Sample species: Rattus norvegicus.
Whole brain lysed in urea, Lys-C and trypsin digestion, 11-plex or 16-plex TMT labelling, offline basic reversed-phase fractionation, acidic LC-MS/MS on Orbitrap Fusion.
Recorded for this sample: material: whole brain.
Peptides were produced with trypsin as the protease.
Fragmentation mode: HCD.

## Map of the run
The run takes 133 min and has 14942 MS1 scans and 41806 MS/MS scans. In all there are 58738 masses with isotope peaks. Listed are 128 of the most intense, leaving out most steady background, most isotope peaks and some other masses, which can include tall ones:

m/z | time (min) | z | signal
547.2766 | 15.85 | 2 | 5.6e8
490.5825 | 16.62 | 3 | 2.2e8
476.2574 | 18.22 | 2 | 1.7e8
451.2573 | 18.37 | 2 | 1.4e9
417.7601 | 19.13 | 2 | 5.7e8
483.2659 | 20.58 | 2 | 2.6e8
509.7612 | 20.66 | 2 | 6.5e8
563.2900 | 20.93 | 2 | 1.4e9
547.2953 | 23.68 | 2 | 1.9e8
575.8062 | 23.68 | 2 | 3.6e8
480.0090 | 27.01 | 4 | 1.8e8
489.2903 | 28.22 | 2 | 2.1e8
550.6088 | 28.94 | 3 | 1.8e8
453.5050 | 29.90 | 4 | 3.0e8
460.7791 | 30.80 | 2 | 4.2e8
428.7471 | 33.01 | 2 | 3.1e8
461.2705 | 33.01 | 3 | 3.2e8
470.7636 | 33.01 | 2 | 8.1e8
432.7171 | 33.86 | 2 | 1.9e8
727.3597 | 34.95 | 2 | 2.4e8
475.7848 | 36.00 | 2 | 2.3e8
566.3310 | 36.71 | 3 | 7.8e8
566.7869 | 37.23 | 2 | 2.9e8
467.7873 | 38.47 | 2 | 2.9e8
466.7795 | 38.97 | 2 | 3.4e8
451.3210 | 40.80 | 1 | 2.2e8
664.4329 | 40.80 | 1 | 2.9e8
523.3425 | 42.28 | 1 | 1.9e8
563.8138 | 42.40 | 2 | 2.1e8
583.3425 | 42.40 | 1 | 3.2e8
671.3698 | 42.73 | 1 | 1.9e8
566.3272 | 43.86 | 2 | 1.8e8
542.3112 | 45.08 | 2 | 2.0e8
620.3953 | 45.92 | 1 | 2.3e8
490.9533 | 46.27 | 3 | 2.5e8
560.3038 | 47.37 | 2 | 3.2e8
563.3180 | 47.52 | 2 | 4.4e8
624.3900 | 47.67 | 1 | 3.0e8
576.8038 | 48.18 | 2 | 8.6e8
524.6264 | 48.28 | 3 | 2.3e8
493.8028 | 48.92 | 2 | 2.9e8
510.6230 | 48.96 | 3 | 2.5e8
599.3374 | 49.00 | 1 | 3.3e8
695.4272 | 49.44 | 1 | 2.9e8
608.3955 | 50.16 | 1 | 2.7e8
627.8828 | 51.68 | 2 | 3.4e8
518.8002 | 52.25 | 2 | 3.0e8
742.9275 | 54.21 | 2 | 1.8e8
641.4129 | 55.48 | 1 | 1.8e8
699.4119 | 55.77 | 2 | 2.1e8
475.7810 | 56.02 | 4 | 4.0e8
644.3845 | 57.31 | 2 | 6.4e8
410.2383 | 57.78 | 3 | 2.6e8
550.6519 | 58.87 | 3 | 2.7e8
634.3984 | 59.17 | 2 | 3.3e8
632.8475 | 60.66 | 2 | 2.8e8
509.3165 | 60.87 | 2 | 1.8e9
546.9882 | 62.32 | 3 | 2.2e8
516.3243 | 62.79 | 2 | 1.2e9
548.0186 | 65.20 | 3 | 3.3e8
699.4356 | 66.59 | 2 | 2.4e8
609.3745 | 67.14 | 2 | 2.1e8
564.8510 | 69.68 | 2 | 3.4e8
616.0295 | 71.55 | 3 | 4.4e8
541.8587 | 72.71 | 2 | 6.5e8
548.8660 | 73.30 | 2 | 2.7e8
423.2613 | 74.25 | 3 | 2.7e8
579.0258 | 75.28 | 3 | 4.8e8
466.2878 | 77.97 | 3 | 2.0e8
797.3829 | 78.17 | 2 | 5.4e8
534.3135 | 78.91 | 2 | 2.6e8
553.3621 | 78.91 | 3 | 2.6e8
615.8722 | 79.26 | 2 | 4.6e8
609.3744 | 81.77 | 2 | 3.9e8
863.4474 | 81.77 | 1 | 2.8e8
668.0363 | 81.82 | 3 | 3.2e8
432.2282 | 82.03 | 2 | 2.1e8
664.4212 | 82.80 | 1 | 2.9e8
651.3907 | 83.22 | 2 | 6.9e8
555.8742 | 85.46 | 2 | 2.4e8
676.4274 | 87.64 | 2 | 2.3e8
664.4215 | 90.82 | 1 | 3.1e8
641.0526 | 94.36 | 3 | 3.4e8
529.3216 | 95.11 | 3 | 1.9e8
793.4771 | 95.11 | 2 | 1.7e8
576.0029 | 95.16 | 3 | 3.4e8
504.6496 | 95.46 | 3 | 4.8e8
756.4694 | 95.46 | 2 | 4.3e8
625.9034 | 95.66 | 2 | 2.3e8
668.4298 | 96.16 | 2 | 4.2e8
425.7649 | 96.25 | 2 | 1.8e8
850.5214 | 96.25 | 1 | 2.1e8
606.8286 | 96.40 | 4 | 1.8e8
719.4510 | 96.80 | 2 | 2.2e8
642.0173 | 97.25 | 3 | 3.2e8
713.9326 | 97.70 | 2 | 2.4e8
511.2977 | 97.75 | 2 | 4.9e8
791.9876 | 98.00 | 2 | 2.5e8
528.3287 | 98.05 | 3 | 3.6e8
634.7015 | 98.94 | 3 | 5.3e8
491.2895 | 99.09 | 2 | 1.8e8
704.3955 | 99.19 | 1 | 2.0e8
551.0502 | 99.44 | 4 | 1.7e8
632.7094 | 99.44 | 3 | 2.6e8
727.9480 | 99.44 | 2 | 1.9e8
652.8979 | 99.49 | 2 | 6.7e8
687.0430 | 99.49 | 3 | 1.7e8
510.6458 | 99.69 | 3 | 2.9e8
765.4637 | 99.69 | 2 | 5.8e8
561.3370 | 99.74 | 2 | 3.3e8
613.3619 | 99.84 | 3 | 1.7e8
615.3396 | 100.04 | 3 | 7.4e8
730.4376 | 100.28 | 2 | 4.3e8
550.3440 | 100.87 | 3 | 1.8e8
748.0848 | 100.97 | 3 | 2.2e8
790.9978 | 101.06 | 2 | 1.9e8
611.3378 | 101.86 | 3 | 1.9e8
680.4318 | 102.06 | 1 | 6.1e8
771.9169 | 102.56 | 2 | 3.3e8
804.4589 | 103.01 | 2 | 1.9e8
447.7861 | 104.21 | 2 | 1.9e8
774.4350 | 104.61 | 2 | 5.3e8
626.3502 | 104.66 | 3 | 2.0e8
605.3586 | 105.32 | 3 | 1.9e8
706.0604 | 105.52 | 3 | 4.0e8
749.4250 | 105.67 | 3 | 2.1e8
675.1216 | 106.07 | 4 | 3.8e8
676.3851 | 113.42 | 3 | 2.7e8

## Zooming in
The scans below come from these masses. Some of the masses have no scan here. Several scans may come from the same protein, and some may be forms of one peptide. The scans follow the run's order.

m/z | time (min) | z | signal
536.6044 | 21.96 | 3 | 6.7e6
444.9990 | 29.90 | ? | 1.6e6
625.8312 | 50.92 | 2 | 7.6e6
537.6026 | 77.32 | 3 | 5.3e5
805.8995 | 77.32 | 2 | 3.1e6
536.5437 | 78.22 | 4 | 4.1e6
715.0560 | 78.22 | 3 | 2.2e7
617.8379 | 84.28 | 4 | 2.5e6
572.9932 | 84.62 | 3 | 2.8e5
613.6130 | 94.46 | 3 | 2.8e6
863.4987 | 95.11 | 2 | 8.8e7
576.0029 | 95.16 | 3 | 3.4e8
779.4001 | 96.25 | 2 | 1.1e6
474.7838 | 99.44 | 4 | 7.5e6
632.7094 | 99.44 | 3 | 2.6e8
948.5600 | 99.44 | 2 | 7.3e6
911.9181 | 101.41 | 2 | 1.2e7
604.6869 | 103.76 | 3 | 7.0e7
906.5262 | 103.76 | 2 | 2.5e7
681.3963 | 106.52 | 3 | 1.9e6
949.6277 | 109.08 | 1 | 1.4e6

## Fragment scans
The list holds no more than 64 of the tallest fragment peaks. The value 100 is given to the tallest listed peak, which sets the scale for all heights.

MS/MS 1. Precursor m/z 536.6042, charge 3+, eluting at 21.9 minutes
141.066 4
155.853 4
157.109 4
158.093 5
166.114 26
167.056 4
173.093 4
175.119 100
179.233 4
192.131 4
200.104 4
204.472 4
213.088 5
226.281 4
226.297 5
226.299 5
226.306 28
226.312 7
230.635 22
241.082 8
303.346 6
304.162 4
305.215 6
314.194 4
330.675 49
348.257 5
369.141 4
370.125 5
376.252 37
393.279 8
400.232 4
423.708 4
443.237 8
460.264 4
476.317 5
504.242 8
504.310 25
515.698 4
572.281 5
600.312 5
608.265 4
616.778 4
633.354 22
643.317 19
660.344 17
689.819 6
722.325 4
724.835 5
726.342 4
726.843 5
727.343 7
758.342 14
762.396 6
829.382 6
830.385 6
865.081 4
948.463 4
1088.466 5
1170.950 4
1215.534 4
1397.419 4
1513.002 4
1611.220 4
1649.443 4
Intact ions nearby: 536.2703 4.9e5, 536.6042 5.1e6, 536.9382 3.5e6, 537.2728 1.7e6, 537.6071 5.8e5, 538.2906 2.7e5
Peak identities: y1-H2O = 157.109 | y1-NH3 = 158.093 | y2²⁺ = 166.114 | y1 = 175.119 | y3²⁺ = 230.635 | cleaved tag = 305.215 | y2-NH3 = 314.194 | y5²⁺ = 330.675 | a1 = 348.257 | b1 = 376.252 | y7²⁺ = 423.708 | y3-NH3 = 443.237 | y3 = 460.264 | a2 = 476.317 | b2 = 504.310 | y4-NH3 = 572.281 | y10-NH3²⁺ = 608.265 | y10²⁺ = 616.778 | b3 = 633.354 | y5-NH3 = 643.317 | y5 = 660.344 | y6-NH3 = 758.342 | b4 = 762.396 | y7-NH3 = 829.382 | y7-NH3 isotope = 830.385 | b6 = 948.463 | y10-NH3 = 1215.534
Sequences that fit:
#1 [TMTpro]-AQEEADAEERR (confidence 0.99)

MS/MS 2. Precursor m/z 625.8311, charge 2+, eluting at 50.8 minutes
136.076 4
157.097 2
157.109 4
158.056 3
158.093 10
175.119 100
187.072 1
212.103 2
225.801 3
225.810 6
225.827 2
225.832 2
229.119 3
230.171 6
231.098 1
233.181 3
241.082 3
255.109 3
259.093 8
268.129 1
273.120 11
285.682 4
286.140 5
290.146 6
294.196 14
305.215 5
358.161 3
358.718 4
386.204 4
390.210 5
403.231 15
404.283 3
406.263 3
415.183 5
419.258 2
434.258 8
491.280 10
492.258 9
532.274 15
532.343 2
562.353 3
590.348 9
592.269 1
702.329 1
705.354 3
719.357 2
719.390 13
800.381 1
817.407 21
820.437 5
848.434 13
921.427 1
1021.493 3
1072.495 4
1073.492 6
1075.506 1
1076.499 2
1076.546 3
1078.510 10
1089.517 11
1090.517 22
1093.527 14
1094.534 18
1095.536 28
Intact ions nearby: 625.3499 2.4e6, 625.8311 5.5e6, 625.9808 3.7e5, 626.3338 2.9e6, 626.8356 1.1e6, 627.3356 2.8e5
Peak identities: int. GV = 157.097 | y1-H2O = 157.109 | y1-NH3 = 158.093 | y1 = 175.119 | int. VE = 229.119 | int. EE-CO = 231.098 | int. EE-H2O = 241.082 | int. EE = 259.093 | int. GVE-H2O = 268.129 | y2-NH3 = 273.120 | int. GVE = 286.140 | y2 = 290.146 | cleaved tag = 305.215 | int. VEE = 358.161 | y3-NH3 = 386.204 | y3 = 403.231 | a1 = 406.263 | int. GVEE = 415.183 | b1 = 434.258 | b2 = 491.280 | y4 = 532.274 | a3 = 562.353 | b3 = 590.348 | b4 = 719.390 | y7-NH3 = 800.381 | y7 = 817.407 | a5 = 820.437 | b5 = 848.434 | b7 = 1076.546
Sequences that fit:
#1 [TMTpro]-EGVEEIDR (confidence 0.99)

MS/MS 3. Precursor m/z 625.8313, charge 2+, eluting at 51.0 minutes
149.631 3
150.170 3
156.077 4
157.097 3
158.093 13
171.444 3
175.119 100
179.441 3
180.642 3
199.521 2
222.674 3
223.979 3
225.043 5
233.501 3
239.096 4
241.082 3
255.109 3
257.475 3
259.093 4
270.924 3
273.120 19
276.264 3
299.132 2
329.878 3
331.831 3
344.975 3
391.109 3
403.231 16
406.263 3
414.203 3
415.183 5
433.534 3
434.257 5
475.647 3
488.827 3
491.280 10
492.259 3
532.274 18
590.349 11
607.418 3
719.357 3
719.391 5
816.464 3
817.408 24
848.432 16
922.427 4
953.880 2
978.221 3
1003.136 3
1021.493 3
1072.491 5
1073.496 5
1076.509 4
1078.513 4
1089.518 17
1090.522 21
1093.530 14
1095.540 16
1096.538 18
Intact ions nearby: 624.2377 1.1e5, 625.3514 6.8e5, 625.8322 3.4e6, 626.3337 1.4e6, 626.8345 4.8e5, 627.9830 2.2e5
The same precursor as scan 2 and at about the same time. The peaks in common include that scan's b2, b3, b4, b5, y1, y3, y4 and y7.
Peak identities: int. GV = 157.097 | y1-NH3 = 158.093 | y1 = 175.119 | int. EE-H2O = 241.082 | int. EE = 259.093 | y2-NH3 = 273.120 | y3 = 403.231 | a1 = 406.263 | int. GVEE = 415.183 | b1 = 434.257 | b2 = 491.280 | y4 = 532.274 | b3 = 590.349 | b4 = 719.391 | y7 = 817.408 | b5 = 848.432
Sequences that fit:
#1 [TMTpro]-EGVEEIDR (confidence 0.95)

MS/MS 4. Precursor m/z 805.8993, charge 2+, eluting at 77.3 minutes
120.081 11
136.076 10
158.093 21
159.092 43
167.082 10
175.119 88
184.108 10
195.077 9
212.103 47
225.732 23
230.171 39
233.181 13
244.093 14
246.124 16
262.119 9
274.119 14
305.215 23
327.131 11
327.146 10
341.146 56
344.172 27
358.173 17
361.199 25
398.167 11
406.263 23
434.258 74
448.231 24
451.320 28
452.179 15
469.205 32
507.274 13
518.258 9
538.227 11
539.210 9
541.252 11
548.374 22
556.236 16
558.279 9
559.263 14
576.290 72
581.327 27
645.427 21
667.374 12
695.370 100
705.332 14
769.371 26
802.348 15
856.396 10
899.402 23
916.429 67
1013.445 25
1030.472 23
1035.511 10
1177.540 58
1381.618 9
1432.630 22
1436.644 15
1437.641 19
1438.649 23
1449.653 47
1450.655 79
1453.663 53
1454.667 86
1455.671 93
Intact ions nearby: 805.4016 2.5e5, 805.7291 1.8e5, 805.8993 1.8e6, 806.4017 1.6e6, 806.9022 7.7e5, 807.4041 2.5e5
Peak identities: imm F = 120.081 | y1-NH3 = 158.093 | imm W = 159.092 | y1 = 175.119 | int. NP-CO = 184.108 | int. NP = 212.103 | int. NE = 244.093 | int. SW-CO = 246.124 | int. FN = 262.119 | int. SW = 274.119 | cleaved tag = 305.215 | int. PNE = 341.146 | y2-NH3 = 344.172 | y2 = 361.199 | a1 = 406.263 | b1 = 434.258 | y3 = 448.231 | int. PNEQ = 469.205 | int. PNEQS = 556.236 | y4-H2O = 558.279 | y4-NH3 = 559.263 | y4 = 576.290 | b2 = 581.327 | a3 = 667.374 | b3 = 695.370 | y5 = 705.332 | y6-NH3 = 802.348 | y7-NH3 = 899.402 | y7 = 916.429 | y8-NH3 = 1013.445 | y8 = 1030.472 | b6 = 1035.511 | y9 = 1177.540
Sequences that fit:
#1 [TMTpro]-EFNPNEQSWR (confidence 0.99)

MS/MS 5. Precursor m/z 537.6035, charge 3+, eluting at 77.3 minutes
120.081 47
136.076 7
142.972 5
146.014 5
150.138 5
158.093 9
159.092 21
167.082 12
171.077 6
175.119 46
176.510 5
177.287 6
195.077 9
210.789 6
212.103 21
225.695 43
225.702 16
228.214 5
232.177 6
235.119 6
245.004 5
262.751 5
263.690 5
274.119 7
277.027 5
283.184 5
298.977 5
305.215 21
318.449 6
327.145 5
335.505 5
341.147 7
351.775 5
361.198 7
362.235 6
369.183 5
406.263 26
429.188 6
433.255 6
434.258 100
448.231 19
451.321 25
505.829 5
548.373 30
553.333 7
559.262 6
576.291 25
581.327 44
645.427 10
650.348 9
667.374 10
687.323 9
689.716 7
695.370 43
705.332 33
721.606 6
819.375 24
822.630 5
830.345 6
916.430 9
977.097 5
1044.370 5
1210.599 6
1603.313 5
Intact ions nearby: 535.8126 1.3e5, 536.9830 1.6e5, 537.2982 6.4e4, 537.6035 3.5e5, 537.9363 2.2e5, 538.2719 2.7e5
Same neutral mass as scan 4, at another charge and at about the same time. The peaks in common include scan 4's b2, b3, y1, y2, y3, y4, y5 and y7.
Peak identities: imm F = 120.081 | y1-NH3 = 158.093 | imm W = 159.092 | y1 = 175.119 | int. NP = 212.103 | int. SW = 274.119 | cleaved tag = 305.215 | int. PNE = 341.147 | y2 = 361.198 | a1 = 406.263 | b1 = 434.258 | y3 = 448.231 | a2 = 553.333 | y4-NH3 = 559.262 | y4 = 576.291 | b2 = 581.327 | a3 = 667.374 | y5-H2O = 687.323 | b3 = 695.370 | y5 = 705.332 | y6 = 819.375 | y7 = 916.430
Sequences that fit:
#1 [TMTpro]-EFNPNEQSWR (confidence 0.99)

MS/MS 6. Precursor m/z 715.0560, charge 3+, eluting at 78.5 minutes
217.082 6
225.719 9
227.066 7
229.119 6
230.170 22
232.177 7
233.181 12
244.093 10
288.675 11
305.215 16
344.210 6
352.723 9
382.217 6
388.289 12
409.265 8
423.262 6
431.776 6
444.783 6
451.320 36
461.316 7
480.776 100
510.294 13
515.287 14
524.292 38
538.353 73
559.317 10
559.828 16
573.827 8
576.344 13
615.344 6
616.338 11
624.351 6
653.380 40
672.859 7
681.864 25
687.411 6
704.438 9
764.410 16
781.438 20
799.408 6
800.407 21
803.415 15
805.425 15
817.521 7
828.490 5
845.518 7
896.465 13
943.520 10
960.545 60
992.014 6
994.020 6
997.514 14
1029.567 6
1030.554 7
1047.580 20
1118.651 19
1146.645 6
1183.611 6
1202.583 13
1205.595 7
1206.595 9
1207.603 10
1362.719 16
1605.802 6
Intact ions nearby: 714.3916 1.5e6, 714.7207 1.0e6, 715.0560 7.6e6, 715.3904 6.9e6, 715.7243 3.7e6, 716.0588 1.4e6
Peak identities: int. TD = 217.082 | int. LD = 229.119 | int. DQ = 244.093 | b2²⁺ = 288.675 | cleaved tag = 305.215 | y4-H2O²⁺ = 382.217 | b5²⁺ = 423.262 | y1 = 451.320 | b1 = 461.316 | b6²⁺ = 480.776 | b7-H2O²⁺ = 515.287 | b7²⁺ = 524.292 | y2 = 538.353 | b2-NH3 = 559.317 | b8²⁺ = 573.827 | b2 = 576.344 | b3-NH3 = 616.338 | b9²⁺ = 624.351 | y3 = 653.380 | b10-H2O²⁺ = 672.859 | b10²⁺ = 681.864 | y4-NH3 = 764.410 | y4 = 781.438 | a5 = 817.521 | b5-NH3 = 828.490 | b5 = 845.518 | y5 = 896.465 | b6-NH3 = 943.520 | b6 = 960.545 | y6 = 997.514 | b7-H2O = 1029.567 | b7-NH3 = 1030.554 | b7 = 1047.580 | a8 = 1118.651 | b8 = 1146.645 | y8 = 1183.611 | b10 = 1362.719 | b12 = 1605.802
Sequences that fit:
#1 [TMTpro]-RDGVLDSVTDQDSK[TMTpro] (confidence 0.99)

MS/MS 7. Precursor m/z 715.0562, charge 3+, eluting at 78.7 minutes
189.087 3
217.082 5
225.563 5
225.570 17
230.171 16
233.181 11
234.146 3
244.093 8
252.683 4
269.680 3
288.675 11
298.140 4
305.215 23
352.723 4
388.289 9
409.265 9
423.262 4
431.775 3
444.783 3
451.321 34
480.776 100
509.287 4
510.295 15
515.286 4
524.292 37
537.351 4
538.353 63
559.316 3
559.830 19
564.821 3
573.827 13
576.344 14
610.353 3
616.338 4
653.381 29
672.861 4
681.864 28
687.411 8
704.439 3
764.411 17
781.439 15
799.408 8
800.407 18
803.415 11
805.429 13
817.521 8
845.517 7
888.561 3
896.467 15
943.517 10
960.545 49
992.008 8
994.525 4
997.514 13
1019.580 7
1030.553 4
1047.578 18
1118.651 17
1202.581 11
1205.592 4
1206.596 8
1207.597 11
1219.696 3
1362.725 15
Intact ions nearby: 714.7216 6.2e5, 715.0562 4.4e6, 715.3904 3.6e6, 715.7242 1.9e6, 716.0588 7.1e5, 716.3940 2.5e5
Same precursor as scan 6 and at about the same time. Recurring here: that scan's b10, b10²⁺, y1, y2, y3, y4, y5 and y6.
Peak identities: int. TD-CO = 189.087 | int. TD = 217.082 | int. DQ = 244.093 | y2²⁺ = 269.680 | b2²⁺ = 288.675 | cleaved tag = 305.215 | b5²⁺ = 423.262 | y1 = 451.321 | b6²⁺ = 480.776 | b7-H2O²⁺ = 515.286 | b7²⁺ = 524.292 | y2 = 538.353 | b2-NH3 = 559.316 | b8-H2O²⁺ = 564.821 | b8²⁺ = 573.827 | b2 = 576.344 | b3-NH3 = 616.338 | y3 = 653.381 | b10-H2O²⁺ = 672.861 | b10²⁺ = 681.864 | y4-NH3 = 764.411 | y4 = 781.439 | b12²⁺ = 803.415 | a5 = 817.521 | b5 = 845.517 | y5 = 896.467 | b6-NH3 = 943.517 | b6 = 960.545 | y6 = 997.514 | a7 = 1019.580 | b7-NH3 = 1030.553 | b7 = 1047.578 | b10 = 1362.725
Sequences that fit:
#1 [TMTpro]-RDGVLDSVTDQDSK[TMTpro] (confidence 0.99)

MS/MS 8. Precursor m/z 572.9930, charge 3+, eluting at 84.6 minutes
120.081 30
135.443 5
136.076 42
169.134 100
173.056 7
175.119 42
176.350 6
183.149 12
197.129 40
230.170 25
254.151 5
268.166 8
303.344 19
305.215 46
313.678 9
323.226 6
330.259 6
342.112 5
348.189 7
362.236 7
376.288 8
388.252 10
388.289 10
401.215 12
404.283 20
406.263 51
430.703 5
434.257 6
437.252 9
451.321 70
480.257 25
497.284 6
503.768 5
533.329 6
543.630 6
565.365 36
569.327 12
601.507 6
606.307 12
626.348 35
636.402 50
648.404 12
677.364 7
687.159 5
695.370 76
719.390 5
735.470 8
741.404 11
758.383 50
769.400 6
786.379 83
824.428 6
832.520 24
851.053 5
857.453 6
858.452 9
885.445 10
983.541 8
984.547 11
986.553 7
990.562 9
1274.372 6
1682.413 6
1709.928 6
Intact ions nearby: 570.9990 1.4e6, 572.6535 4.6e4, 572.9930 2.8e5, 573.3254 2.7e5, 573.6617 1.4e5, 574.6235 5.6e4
Peak identities: imm Y = 136.076 | int. PVA = 268.166 | cleaved tag = 305.215 | b1 = 406.263 | y1 = 451.321 | y2 = 565.365 | b2 = 569.327 | b3 = 626.348 | y3 = 636.402 | y4 = 735.470 | a4 = 758.383 | b4 = 786.379 | y5 = 832.520 | a5 = 857.453 | b5 = 885.445
Sequences that fit:
#1 [TMTpro]-TYGC[Carbamidomethyl]VPVANK[TMTpro] (confidence 0.99)

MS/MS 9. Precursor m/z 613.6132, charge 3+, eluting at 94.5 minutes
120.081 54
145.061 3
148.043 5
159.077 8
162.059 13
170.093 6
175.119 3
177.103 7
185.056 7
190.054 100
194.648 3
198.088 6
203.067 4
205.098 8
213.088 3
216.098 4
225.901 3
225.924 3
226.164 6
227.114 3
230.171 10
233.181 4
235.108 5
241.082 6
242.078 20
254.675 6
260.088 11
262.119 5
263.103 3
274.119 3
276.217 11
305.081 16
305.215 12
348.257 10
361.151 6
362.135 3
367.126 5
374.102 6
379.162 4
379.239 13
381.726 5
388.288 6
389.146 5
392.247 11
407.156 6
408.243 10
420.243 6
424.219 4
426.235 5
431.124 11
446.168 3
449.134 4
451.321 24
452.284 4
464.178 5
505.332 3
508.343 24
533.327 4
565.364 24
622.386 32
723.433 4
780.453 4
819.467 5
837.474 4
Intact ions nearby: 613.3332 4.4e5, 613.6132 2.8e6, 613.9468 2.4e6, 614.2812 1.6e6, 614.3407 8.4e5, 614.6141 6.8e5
Peak identities: imm F = 120.081 | int. SG = 145.061 | int. GT = 159.077 | a1 = 162.059 | int. GF-CO = 177.103 | int. DS-H2O = 185.056 | b1 = 190.054 | int. GGT-H2O = 198.088 | int. DS = 203.067 | int. GF = 205.098 | int. GGT = 216.098 | y1²⁺ = 226.164 | int. DF-CO = 235.108 | b2-CH4SO = 241.082 | int. DSG-H2O = 242.078 | y2²⁺ = 254.675 | int. DSG = 260.088 | int. GFG = 262.119 | int. DF = 263.103 | b2 = 305.081 | cleaved tag = 305.215 | b3-H2O = 374.102 | y6-H2O²⁺ = 381.726 | int. DSGF = 407.156 | b4-H2O = 431.124 | b4 = 449.134 | y1 = 451.321 | y2 = 508.343 | y3 = 565.364 | y4 = 622.386 | y5 = 723.433 | y6 = 780.453 | y7-H2O = 819.467 | y7 = 837.474
Sequences that fit:
#1 [Acetyl]-M[Oxidation]DSGFGSDFGGTGGGK[TMTpro] (confidence 0.99)

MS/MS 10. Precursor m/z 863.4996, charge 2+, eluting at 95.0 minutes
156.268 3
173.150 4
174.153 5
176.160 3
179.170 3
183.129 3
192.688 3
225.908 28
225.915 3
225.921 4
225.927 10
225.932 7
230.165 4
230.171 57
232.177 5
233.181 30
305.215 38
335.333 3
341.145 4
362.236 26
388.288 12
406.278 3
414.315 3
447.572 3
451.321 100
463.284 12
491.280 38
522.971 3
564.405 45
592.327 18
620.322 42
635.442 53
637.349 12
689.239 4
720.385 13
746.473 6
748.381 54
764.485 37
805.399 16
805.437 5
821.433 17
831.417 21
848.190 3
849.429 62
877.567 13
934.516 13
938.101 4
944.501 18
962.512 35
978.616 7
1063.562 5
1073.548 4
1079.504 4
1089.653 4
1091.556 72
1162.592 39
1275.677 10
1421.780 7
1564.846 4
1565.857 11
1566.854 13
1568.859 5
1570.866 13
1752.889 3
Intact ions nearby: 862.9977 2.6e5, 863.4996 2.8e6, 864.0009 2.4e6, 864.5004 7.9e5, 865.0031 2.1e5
Peak identities: cleaved tag = 305.215 | b1 = 362.236 | y1 = 451.321 | a2 = 463.284 | b2 = 491.280 | y2 = 564.405 | a3 = 592.327 | b3 = 620.322 | y3 = 635.442 | a4 = 720.385 | y4-H2O = 746.473 | b4 = 748.381 | y4 = 764.485 | a5 = 821.433 | b5-H2O = 831.417 | b5 = 849.429 | y5 = 877.567 | a6 = 934.516 | b6-H2O = 944.501 | b6 = 962.512 | y6 = 978.616 | a7 = 1063.562 | b7-H2O = 1073.548 | y7-NH3 = 1089.653 | b7 = 1091.556 | b8 = 1162.592 | b9 = 1275.677
Sequences that fit:
#1 [TMTpro]-GEEQTIEALK[TMTpro] (confidence 0.99)

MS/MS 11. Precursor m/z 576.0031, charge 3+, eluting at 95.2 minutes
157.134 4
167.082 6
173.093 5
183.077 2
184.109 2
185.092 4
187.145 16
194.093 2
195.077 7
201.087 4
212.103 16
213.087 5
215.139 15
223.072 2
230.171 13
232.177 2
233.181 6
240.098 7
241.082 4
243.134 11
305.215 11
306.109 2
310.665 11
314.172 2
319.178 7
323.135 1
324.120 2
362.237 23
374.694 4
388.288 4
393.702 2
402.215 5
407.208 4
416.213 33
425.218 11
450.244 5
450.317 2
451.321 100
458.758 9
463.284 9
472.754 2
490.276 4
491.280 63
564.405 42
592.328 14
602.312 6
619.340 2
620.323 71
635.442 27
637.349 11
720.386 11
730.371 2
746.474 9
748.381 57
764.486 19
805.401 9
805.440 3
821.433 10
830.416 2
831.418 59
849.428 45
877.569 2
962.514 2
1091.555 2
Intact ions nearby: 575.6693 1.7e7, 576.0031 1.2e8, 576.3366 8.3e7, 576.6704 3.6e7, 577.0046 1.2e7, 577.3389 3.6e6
The same neutral mass as scan 10, at another charge and at about the same time. Shared peaks include that scan's b5, b6, b7, y1, y2, y3, y4 and y5.
Peak identities: int. EA-CO = 173.093 | int. EA-H2O = 183.077 | int. TI-CO = 187.145 | int. EA = 201.087 | int. TI = 215.139 | int. IE = 243.134 | cleaved tag = 305.215 | int. IEA = 314.172 | b1 = 362.237 | y1 = 451.321 | a2 = 463.284 | b2 = 491.280 | y2 = 564.405 | a3 = 592.328 | b3-H2O = 602.312 | b3 = 620.323 | y3 = 635.442 | a4 = 720.386 | b4-H2O = 730.371 | y4-H2O = 746.474 | b4 = 748.381 | y4 = 764.486 | a5 = 821.433 | b5-H2O = 831.418 | b5 = 849.428 | y5 = 877.569 | b6 = 962.514 | b7 = 1091.555
Sequences that fit:
#1 [TMTpro]-GEEQTIEALK[TMTpro] (confidence 0.99)

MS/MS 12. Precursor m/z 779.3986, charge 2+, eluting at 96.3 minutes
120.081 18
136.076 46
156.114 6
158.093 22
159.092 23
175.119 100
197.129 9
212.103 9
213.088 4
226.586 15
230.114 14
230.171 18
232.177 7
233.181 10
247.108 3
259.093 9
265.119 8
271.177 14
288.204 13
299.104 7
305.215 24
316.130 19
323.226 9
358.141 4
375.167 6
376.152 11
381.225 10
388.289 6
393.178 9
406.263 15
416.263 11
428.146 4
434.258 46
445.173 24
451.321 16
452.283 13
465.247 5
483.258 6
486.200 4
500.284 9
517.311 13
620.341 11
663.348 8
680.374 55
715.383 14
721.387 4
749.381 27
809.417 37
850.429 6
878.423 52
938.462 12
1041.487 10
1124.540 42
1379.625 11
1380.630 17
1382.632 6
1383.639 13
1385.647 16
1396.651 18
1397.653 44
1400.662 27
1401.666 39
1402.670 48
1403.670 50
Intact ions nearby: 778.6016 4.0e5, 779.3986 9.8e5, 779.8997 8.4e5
Peak identities: imm Y = 136.076 | y1-NH3 = 158.093 | imm W = 159.092 | y1 = 175.119 | int. TQ-H2O = 212.103 | int. TQ = 230.114 | int. YT-H2O = 247.108 | int. EE = 259.093 | int. YT = 265.119 | y2-NH3 = 271.177 | y2 = 288.204 | cleaved tag = 305.215 | int. WE = 316.130 | int. YTQ-H2O = 375.167 | int. YTQ = 393.178 | a1 = 406.263 | y3 = 416.263 | b1 = 434.258 | int. WEE = 445.173 | y4-NH3 = 500.284 | y4 = 517.311 | b2 = 620.341 | y5-NH3 = 663.348 | y5 = 680.374 | a3 = 721.387 | b3 = 749.381 | y6 = 809.417 | a4 = 850.429 | b4 = 878.423 | y7 = 938.462 | b5 = 1041.487 | y8 = 1124.540
Sequences that fit:
#1 [TMTpro]-EWEEYTQIR (confidence 0.99)

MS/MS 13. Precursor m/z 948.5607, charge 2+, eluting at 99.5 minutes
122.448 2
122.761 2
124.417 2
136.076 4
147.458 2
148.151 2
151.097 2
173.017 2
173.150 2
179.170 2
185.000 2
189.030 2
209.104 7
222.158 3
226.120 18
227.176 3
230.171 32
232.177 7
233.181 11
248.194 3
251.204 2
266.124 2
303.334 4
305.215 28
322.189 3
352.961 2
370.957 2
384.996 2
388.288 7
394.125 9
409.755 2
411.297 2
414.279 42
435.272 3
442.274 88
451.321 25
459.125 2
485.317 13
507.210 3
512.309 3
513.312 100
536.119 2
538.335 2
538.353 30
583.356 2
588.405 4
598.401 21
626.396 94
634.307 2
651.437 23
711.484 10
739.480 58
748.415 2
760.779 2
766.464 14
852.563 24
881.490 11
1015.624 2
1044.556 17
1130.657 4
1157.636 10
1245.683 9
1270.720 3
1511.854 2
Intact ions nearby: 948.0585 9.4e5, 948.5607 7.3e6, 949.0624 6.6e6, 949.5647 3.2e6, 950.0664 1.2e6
Peak identities: imm Y = 136.076 | int. LI = 227.176 | cleaved tag = 305.215 | int. YDD = 394.125 | int. ALII = 411.297 | a1 = 414.279 | b1 = 442.274 | y1 = 451.321 | a2 = 485.317 | int. IYDD = 507.210 | b2 = 513.312 | y2 = 538.353 | a3 = 598.401 | b3 = 626.396 | y3 = 651.437 | a4 = 711.484 | b4 = 739.480 | y4 = 766.464 | b5 = 852.563 | y5 = 881.490 | b6 = 1015.624 | y6 = 1044.556 | b7 = 1130.657 | y7 = 1157.636 | b8 = 1245.683 | y8 = 1270.720
Sequences that fit:
#1 [TMTpro]-HALIIYDDLSK[TMTpro] (confidence 0.99)

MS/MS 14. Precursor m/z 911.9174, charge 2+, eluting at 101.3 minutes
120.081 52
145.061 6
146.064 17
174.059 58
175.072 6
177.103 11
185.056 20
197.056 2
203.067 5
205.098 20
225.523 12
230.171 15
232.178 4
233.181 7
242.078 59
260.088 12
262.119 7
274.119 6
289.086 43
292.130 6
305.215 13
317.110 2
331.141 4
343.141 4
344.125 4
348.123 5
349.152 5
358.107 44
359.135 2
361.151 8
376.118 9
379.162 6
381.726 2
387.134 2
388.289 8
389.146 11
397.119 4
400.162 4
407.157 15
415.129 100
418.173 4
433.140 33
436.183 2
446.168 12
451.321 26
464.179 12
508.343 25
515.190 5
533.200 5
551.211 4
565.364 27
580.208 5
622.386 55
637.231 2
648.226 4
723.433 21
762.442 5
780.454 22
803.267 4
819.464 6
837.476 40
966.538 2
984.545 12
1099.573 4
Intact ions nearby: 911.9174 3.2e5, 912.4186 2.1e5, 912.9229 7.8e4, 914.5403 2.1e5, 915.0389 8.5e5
Against scan 9, this peptide measures about 16.00 Da lighter. Shared peaks include scan 9's y1, y2, y3, y4, y5, y6 and y7. Shifted by that mass: scan 9's b1 to 174.059, b2 to 289.086, b4 to 433.140.
Peak identities: imm F = 120.081 | int. SG = 145.061 | a1 = 146.064 | b1 = 174.059 | int. DS-CO = 175.072 | int. GF-CO = 177.103 | int. DS-H2O = 185.056 | int. DS = 203.067 | int. GF = 205.098 | int. DSG-H2O = 242.078 | int. DSG = 260.088 | int. GFG = 262.119 | int. SGF-H2O = 274.119 | b2 = 289.086 | int. SGF = 292.130 | cleaved tag = 305.215 | a3 = 348.123 | int. SGFG = 349.152 | b3-H2O = 358.107 | b3 = 376.118 | int. DSGF = 407.157 | b4-H2O = 415.129 | b4 = 433.140 | y1 = 451.321 | y2 = 508.343 | y3 = 565.364 | b5 = 580.208 | y4 = 622.386 | b6 = 637.231 | y5 = 723.433 | y6-H2O = 762.442 | y6 = 780.454 | y7-H2O = 819.464 | y7 = 837.476 | y8-H2O = 966.538 | y8 = 984.545 | y9 = 1099.573
Sequences that fit:
#1 [Acetyl]-MDSGFGSDFGGTGGGK[TMTpro] (confidence 0.99)

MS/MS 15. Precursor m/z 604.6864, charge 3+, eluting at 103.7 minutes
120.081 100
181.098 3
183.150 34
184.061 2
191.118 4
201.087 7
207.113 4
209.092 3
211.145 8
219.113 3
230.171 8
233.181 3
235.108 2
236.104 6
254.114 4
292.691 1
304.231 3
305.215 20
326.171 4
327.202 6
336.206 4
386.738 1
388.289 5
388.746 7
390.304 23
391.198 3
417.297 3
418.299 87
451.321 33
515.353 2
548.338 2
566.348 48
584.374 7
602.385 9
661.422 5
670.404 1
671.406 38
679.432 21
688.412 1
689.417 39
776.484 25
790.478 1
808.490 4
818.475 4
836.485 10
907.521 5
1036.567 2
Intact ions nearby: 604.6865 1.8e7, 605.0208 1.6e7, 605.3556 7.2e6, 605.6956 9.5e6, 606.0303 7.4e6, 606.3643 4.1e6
Peak identities: imm F = 120.081 | int. PL-CO = 183.150 | int. FA-CO = 191.118 | int. AE = 201.087 | int. SF-CO = 207.113 | int. PL = 211.145 | int. FA = 219.113 | int. SF = 235.108 | cleaved tag = 305.215 | int. PLD = 326.171 | y4²⁺ = 388.746 | a1 = 390.304 | b1 = 418.299 | y1 = 451.321 | b2 = 515.353 | y2-H2O = 548.338 | y2 = 566.348 | b3-H2O = 584.374 | b3 = 602.385 | y3-H2O = 661.422 | b4-H2O = 671.406 | y3 = 679.432 | b4 = 689.417 | y4 = 776.484 | a5 = 808.490 | b5-H2O = 818.475 | b5 = 836.485 | b6 = 907.521 | b7 = 1036.567
Sequences that fit:
#1 [TMTpro]-LPSSFAEPLDK[TMTpro] (confidence 0.99)

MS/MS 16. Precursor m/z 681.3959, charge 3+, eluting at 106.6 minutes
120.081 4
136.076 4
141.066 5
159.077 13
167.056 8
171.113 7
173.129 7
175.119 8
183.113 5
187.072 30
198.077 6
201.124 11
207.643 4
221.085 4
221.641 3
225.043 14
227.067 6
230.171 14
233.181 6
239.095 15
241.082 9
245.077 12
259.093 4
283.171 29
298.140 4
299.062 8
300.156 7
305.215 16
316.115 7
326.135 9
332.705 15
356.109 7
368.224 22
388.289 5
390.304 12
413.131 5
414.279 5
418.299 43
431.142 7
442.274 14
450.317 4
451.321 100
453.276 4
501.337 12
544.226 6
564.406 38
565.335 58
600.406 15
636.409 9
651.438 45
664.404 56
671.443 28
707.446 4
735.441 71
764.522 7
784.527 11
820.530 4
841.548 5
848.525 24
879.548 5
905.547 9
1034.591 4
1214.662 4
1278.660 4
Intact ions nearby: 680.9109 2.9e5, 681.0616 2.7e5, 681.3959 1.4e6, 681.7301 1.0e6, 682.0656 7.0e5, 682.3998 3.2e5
Peak identities: int. GE-CO = 159.077 | int. VA = 171.113 | int. LS-CO = 173.129 | int. LS-H2O = 183.113 | int. GE = 187.072 | int. LS = 201.124 | int. ED-H2O = 227.067 | int. EE-H2O = 241.082 | int. ED = 245.077 | int. EE = 259.093 | int. LGE = 300.156 | cleaved tag = 305.215 | int. GEE = 316.115 | a1 = 390.304 | b1 = 418.299 | int. GEED = 431.142 | y1 = 451.321 | b2-CH4SO = 501.337 | y2 = 564.406 | b2 = 565.335 | b3-CH4SO = 600.406 | a3 = 636.409 | y3 = 651.438 | b3 = 664.404 | b4-CH4SO = 671.443 | a4 = 707.446 | b4 = 735.441 | y4 = 764.522 | b5-CH4SO = 784.527 | a5 = 820.530 | b6-CH4SO = 841.548 | b5 = 848.525 | y5 = 879.548 | b6 = 905.547 | b7 = 1034.591 | b9-CH4SO = 1214.662 | b9 = 1278.660
Sequences that fit:
#1 [TMTpro]-IM[Oxidation]VALGEEDLSIK[TMTpro] (confidence 0.99)

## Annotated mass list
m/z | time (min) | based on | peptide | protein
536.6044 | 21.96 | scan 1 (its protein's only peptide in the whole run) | [TMTpro]-AQEEADAEERR | Vgf (rests on one peptide)
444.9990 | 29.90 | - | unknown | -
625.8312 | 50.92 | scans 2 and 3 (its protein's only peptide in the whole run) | [TMTpro]-EGVEEIDR | Prpf38b (rests on one peptide)
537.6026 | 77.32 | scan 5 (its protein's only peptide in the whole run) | [TMTpro]-EFNPNEQSWR | Dnaja4 (rests on one peptide)
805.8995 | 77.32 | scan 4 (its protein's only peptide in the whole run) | [TMTpro]-EFNPNEQSWR | Dnaja4 (rests on one peptide)
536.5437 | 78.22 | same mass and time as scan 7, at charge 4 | [TMTpro]-RDGVLDSVTDQDSK[TMTpro] | Ig kappa chain C region, A allele (P01836)
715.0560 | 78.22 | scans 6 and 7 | [TMTpro]-RDGVLDSVTDQDSK[TMTpro] | Ig kappa chain C region, A allele (P01836)
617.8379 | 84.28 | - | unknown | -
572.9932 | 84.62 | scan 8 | [TMTpro]-TYGC[Carbamidomethyl]VPVANK[TMTpro] | Spag7
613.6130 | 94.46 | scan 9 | [Acetyl]-M[Oxidation]DSGFGSDFGGTGGGK[TMTpro] | Timm13
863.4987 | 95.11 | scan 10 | [TMTpro]-GEEQTIEALK[TMTpro] | Map2 (or a close relative)
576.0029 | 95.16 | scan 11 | [TMTpro]-GEEQTIEALK[TMTpro] | Map2 (or a close relative)
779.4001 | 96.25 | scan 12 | [TMTpro]-EWEEYTQIR | Setd3
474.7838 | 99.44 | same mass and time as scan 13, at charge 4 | [TMTpro]-HALIIYDDLSK[TMTpro] | Atp5f1a
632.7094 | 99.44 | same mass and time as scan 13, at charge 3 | [TMTpro]-HALIIYDDLSK[TMTpro] | Atp5f1a
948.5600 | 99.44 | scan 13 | [TMTpro]-HALIIYDDLSK[TMTpro] | Atp5f1a
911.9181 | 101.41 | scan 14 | [Acetyl]-MDSGFGSDFGGTGGGK[TMTpro] | Timm13
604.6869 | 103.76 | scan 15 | [TMTpro]-LPSSFAEPLDK[TMTpro] | Map2
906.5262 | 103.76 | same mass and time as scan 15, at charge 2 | [TMTpro]-LPSSFAEPLDK[TMTpro] | Map2
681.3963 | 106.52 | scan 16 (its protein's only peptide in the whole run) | [TMTpro]-IM[Oxidation]VALGEEDLSIK[TMTpro] | Pdk2 (rests on one peptide)
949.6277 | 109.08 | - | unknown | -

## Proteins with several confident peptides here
- Scans 10, 11 and 15: 2 peptides of Microtubule-associated protein 2 (Map2, P15146). These scans cover residues 167-177 and 486-495 of its 1861 residues. 1 of the peptides could also come from a close relative.